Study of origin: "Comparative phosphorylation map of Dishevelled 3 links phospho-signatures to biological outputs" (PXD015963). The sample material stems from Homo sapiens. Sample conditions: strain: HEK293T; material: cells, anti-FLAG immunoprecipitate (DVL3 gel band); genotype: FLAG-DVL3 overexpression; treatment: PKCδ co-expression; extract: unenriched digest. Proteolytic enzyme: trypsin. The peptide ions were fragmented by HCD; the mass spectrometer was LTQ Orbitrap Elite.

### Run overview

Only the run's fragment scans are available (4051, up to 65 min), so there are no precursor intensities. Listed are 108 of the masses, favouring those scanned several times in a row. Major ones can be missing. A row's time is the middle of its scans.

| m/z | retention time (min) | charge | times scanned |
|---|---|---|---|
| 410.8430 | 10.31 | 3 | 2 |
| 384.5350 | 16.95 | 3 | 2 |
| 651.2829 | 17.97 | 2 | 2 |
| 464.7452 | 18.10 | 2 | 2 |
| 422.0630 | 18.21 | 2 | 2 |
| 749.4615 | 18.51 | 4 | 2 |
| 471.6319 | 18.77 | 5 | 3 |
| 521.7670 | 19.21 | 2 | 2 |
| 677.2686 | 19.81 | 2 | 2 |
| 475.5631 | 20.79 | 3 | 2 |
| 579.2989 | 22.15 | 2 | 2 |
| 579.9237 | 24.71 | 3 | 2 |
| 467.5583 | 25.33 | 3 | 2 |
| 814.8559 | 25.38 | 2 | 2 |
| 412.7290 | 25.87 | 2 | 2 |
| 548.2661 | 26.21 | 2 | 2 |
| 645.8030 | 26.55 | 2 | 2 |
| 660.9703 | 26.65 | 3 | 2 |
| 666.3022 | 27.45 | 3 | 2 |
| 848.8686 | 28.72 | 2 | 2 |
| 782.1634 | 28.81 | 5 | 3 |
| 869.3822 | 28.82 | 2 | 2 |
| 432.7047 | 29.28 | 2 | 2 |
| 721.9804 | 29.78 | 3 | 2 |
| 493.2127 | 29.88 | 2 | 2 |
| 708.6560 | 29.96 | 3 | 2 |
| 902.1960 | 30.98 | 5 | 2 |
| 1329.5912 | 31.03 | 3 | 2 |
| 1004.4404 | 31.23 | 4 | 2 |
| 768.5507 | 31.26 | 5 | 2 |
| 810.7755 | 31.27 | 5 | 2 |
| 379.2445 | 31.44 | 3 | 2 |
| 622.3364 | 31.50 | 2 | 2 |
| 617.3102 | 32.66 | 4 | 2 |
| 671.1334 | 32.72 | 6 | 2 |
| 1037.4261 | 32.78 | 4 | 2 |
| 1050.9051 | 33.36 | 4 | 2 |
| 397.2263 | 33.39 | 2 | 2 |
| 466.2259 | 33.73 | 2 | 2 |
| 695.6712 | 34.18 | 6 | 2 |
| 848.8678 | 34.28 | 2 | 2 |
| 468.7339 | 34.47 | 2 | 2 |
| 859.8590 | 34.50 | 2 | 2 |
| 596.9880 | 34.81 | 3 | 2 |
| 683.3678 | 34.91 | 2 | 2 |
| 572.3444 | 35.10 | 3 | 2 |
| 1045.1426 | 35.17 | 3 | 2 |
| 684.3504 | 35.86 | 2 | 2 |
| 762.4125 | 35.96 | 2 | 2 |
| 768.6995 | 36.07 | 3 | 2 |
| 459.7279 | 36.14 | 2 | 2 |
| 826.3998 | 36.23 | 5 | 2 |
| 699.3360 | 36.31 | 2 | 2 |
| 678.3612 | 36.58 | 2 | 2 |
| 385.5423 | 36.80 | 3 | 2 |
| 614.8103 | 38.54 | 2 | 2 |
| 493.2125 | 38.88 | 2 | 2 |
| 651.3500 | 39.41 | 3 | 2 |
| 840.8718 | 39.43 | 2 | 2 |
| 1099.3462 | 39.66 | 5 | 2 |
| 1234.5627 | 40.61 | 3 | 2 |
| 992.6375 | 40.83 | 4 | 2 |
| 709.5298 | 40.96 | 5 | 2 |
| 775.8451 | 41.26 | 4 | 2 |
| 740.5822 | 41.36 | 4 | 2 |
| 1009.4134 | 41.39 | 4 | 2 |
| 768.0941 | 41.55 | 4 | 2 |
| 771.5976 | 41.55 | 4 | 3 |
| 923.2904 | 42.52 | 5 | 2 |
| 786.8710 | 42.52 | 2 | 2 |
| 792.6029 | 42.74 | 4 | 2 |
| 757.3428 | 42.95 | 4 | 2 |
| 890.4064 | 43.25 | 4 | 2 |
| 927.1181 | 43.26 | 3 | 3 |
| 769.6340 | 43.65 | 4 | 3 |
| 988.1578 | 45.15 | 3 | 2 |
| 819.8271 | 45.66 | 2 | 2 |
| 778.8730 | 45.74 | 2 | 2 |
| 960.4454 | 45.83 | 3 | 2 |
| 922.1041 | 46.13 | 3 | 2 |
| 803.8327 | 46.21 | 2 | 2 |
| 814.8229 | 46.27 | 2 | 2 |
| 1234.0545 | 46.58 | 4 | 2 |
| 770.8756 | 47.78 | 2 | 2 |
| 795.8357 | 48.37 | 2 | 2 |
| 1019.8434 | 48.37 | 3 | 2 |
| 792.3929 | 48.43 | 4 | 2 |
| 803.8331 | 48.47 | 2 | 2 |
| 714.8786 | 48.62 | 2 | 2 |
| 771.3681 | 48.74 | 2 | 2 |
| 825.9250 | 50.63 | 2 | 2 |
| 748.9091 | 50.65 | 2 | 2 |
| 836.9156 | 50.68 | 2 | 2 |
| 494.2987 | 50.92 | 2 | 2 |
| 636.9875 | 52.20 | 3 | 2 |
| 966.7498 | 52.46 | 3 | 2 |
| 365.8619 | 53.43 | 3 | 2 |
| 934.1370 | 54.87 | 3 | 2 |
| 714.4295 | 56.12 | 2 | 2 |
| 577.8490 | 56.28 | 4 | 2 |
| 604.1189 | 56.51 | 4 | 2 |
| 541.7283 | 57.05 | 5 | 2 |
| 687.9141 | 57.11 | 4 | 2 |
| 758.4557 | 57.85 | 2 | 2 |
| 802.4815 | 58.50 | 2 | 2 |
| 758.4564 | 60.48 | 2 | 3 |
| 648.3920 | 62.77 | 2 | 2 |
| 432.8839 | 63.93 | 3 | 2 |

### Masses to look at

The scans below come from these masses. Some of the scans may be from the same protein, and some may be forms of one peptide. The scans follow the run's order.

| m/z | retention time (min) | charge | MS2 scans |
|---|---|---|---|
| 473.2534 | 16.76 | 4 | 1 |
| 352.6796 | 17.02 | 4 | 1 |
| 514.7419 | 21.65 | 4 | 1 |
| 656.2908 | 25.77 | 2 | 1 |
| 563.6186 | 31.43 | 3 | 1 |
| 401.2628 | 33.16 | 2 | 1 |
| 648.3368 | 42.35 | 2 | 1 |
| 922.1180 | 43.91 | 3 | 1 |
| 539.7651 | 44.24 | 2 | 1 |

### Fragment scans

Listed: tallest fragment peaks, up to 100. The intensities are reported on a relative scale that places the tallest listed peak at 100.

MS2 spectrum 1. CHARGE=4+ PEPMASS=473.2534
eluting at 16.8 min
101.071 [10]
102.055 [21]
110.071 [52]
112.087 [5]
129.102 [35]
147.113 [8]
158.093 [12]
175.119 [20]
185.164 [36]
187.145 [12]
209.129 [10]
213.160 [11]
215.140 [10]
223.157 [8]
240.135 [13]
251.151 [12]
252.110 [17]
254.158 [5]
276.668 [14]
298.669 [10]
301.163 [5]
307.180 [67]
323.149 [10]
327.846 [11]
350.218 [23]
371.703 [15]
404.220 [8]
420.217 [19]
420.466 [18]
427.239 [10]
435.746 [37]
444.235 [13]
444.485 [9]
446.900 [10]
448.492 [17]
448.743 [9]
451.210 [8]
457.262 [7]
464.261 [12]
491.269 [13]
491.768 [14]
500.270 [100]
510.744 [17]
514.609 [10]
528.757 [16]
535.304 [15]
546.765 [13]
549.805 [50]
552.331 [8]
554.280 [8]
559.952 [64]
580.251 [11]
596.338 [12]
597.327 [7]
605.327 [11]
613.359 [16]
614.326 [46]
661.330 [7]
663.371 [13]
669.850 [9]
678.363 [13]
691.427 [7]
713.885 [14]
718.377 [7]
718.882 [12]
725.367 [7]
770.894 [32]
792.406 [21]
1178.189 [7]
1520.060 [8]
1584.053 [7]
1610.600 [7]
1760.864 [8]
Leading candidate: VLHNAQEVEKEPGQRR
Chance of being right: 0.99
Source protein: DNA ligase 3 (LIG3, P49916)
Peak annotations: 101.071 (Q immonium), 102.055 (E immonium), 110.071 (H immonium), 112.087 (R-NH3 immonium), 158.093 (y1-NH3), 175.119 (y1), 185.164 (a2), 213.160 (b2), 223.157 (internal LH-CO), 251.151 (internal LH), 252.110 (internal HN), 298.669 (y5-NH3++), 307.180 (y5++), 323.149 (internal HNA), 350.218 (b3), 371.703 (y6++), 420.217 (y14++++), 420.466 (y14++++ M+1), 427.239 (y7-NH3++), 435.746 (y7++), 464.261 (b4), 491.269 (y8-H2O++), 491.768 (y8-H2O++ M+1), 500.270 (y8++), 535.304 (b5), 549.805 (y9++), 559.952 (y14+++), 605.327 (y10-H2O++), 613.359 (y5), 614.326 (y10++), 678.363 (y11++), 725.367 (y6-NH3), 770.894 (y13++), 792.406 (b7)

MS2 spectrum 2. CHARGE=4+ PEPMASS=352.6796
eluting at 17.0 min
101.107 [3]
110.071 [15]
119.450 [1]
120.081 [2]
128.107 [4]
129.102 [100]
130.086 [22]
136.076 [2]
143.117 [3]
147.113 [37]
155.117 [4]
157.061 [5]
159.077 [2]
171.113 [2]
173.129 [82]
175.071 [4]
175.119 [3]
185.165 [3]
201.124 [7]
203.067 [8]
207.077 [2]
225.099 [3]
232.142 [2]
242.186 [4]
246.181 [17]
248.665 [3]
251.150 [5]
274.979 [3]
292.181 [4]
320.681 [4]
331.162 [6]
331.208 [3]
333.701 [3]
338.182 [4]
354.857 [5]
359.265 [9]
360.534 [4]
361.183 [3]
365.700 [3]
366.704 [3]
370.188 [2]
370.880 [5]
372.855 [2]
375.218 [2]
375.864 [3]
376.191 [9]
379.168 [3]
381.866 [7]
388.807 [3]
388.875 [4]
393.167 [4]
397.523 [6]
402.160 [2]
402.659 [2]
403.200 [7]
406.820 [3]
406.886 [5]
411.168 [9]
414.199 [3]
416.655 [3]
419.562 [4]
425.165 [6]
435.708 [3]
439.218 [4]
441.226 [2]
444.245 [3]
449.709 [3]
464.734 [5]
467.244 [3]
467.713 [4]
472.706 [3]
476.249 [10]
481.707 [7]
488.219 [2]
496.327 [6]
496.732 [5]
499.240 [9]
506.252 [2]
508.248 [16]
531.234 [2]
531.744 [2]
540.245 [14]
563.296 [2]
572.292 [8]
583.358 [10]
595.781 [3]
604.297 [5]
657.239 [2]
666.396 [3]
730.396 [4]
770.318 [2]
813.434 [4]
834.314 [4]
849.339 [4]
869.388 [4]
Leading candidate: SLKSDM(ox)M(ox)SHLVK
Chance of being right: 0.99
Source protein: DNA replication licensing factor MCM5 (MCM5, P33992)
Peak annotations: 101.107 (K immonium), 110.071 (H immonium), 129.102 (y1-H2O), 130.086 (y1-NH3), 147.113 (y1), 173.129 (a2), 175.071 (internal SD-CO), 201.124 (b2), 203.067 (internal SD), 225.099 (internal SH), 242.186 (internal LK), 246.181 (y2), 248.665 (y4++), 251.150 (internal HL), 292.181 (y5++), 331.162 (internal KSD), 333.701 (y6-CH4SO++), 338.182 (internal SHL), 359.265 (y3), 365.700 (y6++), 403.200 (y10+++), 439.218 (y7++), 444.245 (internal LKSD), 464.734 (y8-CH4SO++), 488.219 (y8-NH3++), 496.327 (y4), 496.732 (y8++), 508.248 (y9-CH4SO++), 531.234 (y9-H2O++), 540.245 (y9++), 572.292 (y10-CH4SO++), 583.358 (y5), 595.781 (y10-NH3++), 604.297 (y10++), 666.396 (y6-CH4SO), 730.396 (y6), 813.434 (y7-CH4SO)

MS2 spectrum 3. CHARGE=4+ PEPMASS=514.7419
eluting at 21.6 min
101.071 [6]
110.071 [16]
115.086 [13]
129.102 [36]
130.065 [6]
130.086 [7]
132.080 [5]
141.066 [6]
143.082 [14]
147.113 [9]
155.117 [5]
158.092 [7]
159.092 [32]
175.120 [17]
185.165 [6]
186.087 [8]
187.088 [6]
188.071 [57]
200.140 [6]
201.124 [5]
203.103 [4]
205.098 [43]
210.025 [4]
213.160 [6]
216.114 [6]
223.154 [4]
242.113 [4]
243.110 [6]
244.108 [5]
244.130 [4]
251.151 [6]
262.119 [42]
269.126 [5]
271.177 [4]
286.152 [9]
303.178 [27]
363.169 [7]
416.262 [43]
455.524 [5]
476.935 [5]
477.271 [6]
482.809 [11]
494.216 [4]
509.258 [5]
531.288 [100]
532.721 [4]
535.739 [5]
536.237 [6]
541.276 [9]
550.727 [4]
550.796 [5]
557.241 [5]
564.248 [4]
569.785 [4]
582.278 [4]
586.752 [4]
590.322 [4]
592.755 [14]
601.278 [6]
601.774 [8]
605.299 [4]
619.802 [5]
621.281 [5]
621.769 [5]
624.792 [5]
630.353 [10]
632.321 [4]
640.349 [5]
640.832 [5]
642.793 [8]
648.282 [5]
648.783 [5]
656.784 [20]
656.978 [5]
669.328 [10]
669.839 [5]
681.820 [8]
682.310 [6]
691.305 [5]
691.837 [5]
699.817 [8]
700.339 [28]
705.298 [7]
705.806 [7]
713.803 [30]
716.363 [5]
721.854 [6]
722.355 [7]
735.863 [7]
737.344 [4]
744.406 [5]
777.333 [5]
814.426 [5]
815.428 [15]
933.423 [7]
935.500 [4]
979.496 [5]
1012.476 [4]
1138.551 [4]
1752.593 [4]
Leading candidate: ANM(ox)DKDELHNQNVDLQR
Chance of being right: 0.98
Source protein: Dixin (DIXDC1, Q155Q3)
Peak annotations: 101.071 (Q immonium), 110.071 (H immonium), 158.092 (a2), 175.120 (y1), 186.087 (b2), 269.126 (b3-CH4SO), 286.152 (y2-NH3), 303.178 (y2), 416.262 (y3), 531.288 (y4), 535.739 (b9++), 536.237 (b9++ M+1), 592.755 (b10++), 630.353 (y5), 656.784 (b11++), 705.298 (b12-NH3++), 705.806 (b12-NH3++ M+1), 713.803 (b12++), 744.406 (y6)

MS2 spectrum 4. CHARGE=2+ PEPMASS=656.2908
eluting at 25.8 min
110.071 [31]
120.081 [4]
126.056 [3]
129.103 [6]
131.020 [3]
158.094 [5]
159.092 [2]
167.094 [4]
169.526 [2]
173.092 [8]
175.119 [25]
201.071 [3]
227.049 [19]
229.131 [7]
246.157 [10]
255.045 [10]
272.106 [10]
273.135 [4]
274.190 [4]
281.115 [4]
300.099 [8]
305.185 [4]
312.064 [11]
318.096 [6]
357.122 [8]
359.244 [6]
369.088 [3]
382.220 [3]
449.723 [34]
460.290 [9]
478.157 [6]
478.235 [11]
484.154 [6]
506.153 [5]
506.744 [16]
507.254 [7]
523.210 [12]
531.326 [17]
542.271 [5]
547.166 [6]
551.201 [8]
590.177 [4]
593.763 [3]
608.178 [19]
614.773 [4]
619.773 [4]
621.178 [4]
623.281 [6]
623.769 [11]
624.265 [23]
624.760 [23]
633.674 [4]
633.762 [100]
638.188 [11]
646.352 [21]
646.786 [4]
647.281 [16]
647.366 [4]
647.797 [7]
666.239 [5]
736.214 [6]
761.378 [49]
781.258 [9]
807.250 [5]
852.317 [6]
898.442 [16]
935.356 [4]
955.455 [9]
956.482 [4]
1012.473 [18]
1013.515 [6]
Leading candidate: C[+125.0477]AGGHDDATLAR
Chance of being right: 0.90
Source protein: DNA ligase 3 (LIG3, P49916)
Peak annotations: 110.071 (H immonium), 158.094 (y1-NH3), 173.092 (internal AT), 175.119 (y1), 201.071 (a1), 229.131 (y2-NH3), 246.157 (y2), 272.106 (a2), 300.099 (b2), 357.122 (b3), 359.244 (y3), 449.723 (y8++), 460.290 (y4), 478.235 (y9++), 506.744 (y10++), 523.210 (a5), 531.326 (y5), 542.271 (y11++), 551.201 (b5), 646.352 (y6), 647.281 (parent-H2O++), 666.239 (b6), 761.378 (y7), 781.258 (b7), 898.442 (y8), 955.455 (y9), 1012.473 (y10)

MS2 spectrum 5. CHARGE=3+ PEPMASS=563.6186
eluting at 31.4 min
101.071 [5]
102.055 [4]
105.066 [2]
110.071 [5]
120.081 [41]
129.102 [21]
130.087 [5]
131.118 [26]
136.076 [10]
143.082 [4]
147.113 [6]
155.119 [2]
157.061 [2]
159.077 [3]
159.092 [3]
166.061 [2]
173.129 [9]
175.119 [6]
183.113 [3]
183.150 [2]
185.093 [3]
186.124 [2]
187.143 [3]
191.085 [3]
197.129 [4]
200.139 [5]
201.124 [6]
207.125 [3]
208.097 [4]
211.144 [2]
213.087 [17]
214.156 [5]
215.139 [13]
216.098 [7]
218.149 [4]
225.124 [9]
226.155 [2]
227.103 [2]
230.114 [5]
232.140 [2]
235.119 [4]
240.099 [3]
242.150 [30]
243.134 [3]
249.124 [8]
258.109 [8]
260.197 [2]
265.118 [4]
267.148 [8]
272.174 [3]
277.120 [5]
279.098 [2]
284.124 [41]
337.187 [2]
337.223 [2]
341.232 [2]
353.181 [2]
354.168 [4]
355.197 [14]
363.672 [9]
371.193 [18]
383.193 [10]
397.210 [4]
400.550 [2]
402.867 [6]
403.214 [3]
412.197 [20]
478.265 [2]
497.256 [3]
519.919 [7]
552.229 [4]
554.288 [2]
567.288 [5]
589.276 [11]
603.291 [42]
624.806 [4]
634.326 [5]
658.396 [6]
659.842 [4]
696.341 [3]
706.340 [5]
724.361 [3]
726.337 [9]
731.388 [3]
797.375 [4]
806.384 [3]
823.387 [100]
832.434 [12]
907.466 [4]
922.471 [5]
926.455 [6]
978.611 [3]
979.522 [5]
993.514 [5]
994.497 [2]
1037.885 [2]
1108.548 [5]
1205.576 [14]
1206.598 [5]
Leading candidate: LQELPDAVPHGEMPR
Chance of being right: 0.99
Source protein: DNA replication licensing factor MCM5 (MCM5, P33992)
Peak annotations: 101.071 (Q immonium), 102.055 (E immonium), 110.071 (H immonium), 175.119 (y1), 214.156 (a2), 225.124 (b2-NH3), 242.150 (b2), 272.174 (y2), 284.124 (internal PDA), 353.181 (b3-H2O), 354.168 (b3-NH3), 363.672 (y6++), 371.193 (b3), 383.193 (internal PDAV), 397.210 (internal LPDA), 403.214 (y3), 412.197 (y7++), 497.256 (y9++), 589.276 (y5), 603.291 (y11++), 659.842 (y12++), 724.361 (y13++), 726.337 (y6), 823.387 (y7), 922.471 (y8), 1205.576 (y11)

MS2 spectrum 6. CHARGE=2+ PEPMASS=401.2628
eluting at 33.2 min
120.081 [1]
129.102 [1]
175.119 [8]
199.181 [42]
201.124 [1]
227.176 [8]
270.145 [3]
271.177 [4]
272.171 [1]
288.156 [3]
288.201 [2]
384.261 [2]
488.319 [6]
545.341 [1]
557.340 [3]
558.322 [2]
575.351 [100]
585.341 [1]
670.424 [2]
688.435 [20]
Leading candidate: LISSLLR
Chance of being right: 0.98
Source protein: Zinc phosphodiesterase ELAC protein 2 (ELAC2, Q9BQ52) (or a close relative)
Peak annotations: 175.119 (y1), 199.181 (a2), 201.124 (internal IS), 227.176 (b2), 270.145 (internal ISS-H2O), 271.177 (y2-NH3), 288.156 (internal ISS), 288.201 (y2), 384.261 (y3-NH3), 488.319 (y4), 557.340 (y5-H2O), 558.322 (y5-NH3), 575.351 (y5), 670.424 (y6-H2O), 688.435 (y6)

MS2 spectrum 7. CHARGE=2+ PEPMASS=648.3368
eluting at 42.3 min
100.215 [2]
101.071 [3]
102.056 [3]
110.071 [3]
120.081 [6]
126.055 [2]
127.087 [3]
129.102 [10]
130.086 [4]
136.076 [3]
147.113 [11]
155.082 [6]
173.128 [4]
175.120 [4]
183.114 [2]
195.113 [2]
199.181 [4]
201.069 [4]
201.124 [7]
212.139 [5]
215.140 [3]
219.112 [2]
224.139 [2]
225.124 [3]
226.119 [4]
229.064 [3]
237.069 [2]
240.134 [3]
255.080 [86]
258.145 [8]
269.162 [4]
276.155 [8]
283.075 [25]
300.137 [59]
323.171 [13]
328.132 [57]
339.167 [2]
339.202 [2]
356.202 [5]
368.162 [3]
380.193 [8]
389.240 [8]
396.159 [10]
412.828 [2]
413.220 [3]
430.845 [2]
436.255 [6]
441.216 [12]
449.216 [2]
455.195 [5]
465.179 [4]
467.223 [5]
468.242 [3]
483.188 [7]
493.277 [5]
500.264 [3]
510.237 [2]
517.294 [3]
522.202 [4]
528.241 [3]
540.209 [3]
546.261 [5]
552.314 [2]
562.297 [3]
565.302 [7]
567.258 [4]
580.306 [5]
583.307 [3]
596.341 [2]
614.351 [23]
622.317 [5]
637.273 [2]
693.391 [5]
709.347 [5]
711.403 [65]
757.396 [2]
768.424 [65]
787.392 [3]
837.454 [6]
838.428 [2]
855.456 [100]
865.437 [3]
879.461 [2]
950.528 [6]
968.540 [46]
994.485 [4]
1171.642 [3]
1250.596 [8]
Leading candidate: C[+125.0477]VLSGPPQLEK
Chance of being right: 0.90
Source protein: Zinc phosphodiesterase ELAC protein 2 (ELAC2, Q9BQ52)
Peak annotations: 101.071 (Q immonium), 102.056 (E immonium), 127.087 (internal GP-CO), 129.102 (y1-H2O), 130.086 (y1-NH3), 147.113 (y1), 155.082 (internal GP), 173.128 (internal LS-CO), 183.114 (internal LS-H2O), 195.113 (internal PP), 201.069 (a1), 201.124 (internal LS), 226.119 (internal PQ), 258.145 (y2-H2O), 276.155 (y2), 300.137 (a2), 323.171 (internal PPQ), 328.132 (b2), 339.167 (internal SGPP), 339.202 (internal PQL), 356.202 (y6++), 380.193 (internal GPPQ), 389.240 (y3), 413.220 (a3), 436.255 (internal PPQL), 441.216 (b3), 468.242 (internal PQLE), 510.237 (b4-H2O), 517.294 (y4), 565.302 (internal PPQLE), 567.258 (b5-H2O), 596.341 (y5-H2O), 614.351 (y5), 693.391 (y6-H2O), 711.403 (y6), 768.424 (y7), 838.428 (y8-NH3), 855.456 (y8), 950.528 (y9-H2O), 968.540 (y9)

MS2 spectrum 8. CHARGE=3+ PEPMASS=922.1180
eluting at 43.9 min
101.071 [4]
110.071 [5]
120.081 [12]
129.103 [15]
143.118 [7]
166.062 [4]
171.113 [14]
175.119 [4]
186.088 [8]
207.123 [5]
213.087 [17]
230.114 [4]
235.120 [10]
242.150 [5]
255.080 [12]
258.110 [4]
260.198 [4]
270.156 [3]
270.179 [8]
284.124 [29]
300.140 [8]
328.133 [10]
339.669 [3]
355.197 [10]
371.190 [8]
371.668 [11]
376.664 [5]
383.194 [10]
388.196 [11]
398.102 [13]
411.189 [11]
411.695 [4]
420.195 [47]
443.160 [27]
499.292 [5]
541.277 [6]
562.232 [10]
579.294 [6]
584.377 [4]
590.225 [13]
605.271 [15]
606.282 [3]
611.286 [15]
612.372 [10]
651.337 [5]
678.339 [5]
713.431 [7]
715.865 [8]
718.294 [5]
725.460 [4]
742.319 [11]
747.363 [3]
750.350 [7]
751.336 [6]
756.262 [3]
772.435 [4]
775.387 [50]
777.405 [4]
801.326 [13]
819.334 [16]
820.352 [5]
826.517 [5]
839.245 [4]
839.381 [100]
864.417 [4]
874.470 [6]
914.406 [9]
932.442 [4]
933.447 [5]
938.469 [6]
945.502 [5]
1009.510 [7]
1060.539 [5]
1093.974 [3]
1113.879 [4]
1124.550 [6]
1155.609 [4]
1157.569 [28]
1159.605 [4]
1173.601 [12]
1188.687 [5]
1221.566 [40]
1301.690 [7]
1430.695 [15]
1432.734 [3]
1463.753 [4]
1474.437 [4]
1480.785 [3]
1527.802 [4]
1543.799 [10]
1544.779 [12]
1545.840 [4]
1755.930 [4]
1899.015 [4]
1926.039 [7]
Leading candidate: C[+125.0477]VDFQTLKLQELPDAVPHGEM[+15.9949]PR
Chance of being right: 0.90
Source protein: DNA replication licensing factor MCM5 (MCM5, P33992)
Peak annotations: 101.071 (Q immonium), 110.071 (H immonium), 120.081 (F immonium), 143.118 (internal AV-CO), 171.113 (internal AV), 175.119 (y1), 207.123 (internal PH-CO), 213.087 (internal PD), 230.114 (internal QT), 235.120 (internal PH), 242.150 (internal LQ), 258.110 (internal QE), 284.124 (internal PDA), 300.140 (a2), 328.133 (b2), 339.669 (y6-CH4SO++), 371.190 (internal LQE), 371.668 (y6++), 383.194 (internal PDAV), 388.196 (y7-CH4SO++), 411.189 (y7-H2O++), 420.195 (y7++), 443.160 (b3), 541.277 (y5-CH4SO), 562.232 (a4), 590.225 (b4), 605.271 (y5), 611.286 (y11++), 651.337 (b10++), 715.865 (b11++), 718.294 (b5), 742.319 (y6), 775.387 (y7-CH4SO), 801.326 (b6-H2O), 819.334 (b6), 839.381 (y7), 914.406 (b7-H2O), 1157.569 (y11-CH4SO), 1173.601 (b9), 1221.566 (y11), 1430.695 (b11), 1543.799 (b12)

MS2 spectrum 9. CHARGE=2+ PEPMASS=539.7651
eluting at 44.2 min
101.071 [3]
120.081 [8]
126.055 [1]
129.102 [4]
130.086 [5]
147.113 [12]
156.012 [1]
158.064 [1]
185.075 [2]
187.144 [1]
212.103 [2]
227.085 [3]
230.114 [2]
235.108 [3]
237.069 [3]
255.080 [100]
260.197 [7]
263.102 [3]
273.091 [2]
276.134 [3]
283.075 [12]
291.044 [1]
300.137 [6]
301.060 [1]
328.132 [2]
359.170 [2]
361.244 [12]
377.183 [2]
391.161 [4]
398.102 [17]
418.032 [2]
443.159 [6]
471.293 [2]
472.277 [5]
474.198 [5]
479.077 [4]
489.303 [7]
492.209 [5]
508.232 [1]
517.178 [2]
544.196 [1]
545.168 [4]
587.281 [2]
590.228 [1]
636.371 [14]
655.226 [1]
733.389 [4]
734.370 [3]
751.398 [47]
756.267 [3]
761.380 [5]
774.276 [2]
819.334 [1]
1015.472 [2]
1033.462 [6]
Compared with scan 8, this peptide measures about 1685.82 Da lighter. Shared peaks include that scan's b2, b3, b4 and b6.
Leading candidate: C[+125.0477]VDFQTLK
Chance of being right: 0.90
Source protein: DNA replication licensing factor MCM5 (MCM5, P33992)
Peak annotations: 101.071 (Q immonium), 120.081 (F immonium), 129.102 (y1-H2O), 130.086 (y1-NH3), 147.113 (y1), 260.197 (y2), 300.137 (a2), 328.132 (b2), 359.170 (internal FQT-H2O), 361.244 (y3), 377.183 (internal FQT), 391.161 (internal DFQ), 443.159 (b3), 471.293 (y4-H2O), 472.277 (y4-NH3), 489.303 (y4), 492.209 (internal DFQT), 590.228 (b4), 636.371 (y5), 733.389 (y6-H2O), 734.370 (y6-NH3), 751.398 (y6), 819.334 (b6)

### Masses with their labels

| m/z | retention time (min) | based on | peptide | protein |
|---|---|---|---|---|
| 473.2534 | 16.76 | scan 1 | VLHNAQEVEKEPGQRR | LIG3 |
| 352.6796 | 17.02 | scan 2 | SLKSDM(ox)M(ox)SHLVK | MCM5 |
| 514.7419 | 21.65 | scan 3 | ANM(ox)DKDELHNQNVDLQR | DIXDC1 |
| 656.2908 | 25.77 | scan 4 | C[+125.0477]AGGHDDATLAR | LIG3 |
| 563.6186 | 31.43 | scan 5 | LQELPDAVPHGEMPR | MCM5 |
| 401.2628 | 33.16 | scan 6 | LISSLLR | ELAC2 (or a close relative) |
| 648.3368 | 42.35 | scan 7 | C[+125.0477]VLSGPPQLEK | ELAC2 |
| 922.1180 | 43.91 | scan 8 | C[+125.0477]VDFQTLKLQELPDAVPHGEM[+15.9949]PR | MCM5 |
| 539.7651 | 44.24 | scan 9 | C[+125.0477]VDFQTLK | MCM5 |

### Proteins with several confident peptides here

- Scans 1 and 4: 2 peptides of DNA ligase 3 (LIG3, P49916). These scans cover residues 454-469 and 729-740 of its 1009 residues.
- Scans 2, 5, 8 and 9: 4 peptides of DNA replication licensing factor MCM5 (MCM5, P33992). These scans cover residues 139-150 and 221-243 of its 734 residues.
- Scans 6 and 7: 2 peptides of Zinc phosphodiesterase ELAC protein 2 (ELAC2, Q9BQ52). These scans cover residues 136-146 and 624-630 of its 826 residues. 1 of the peptides could also come from a close relative.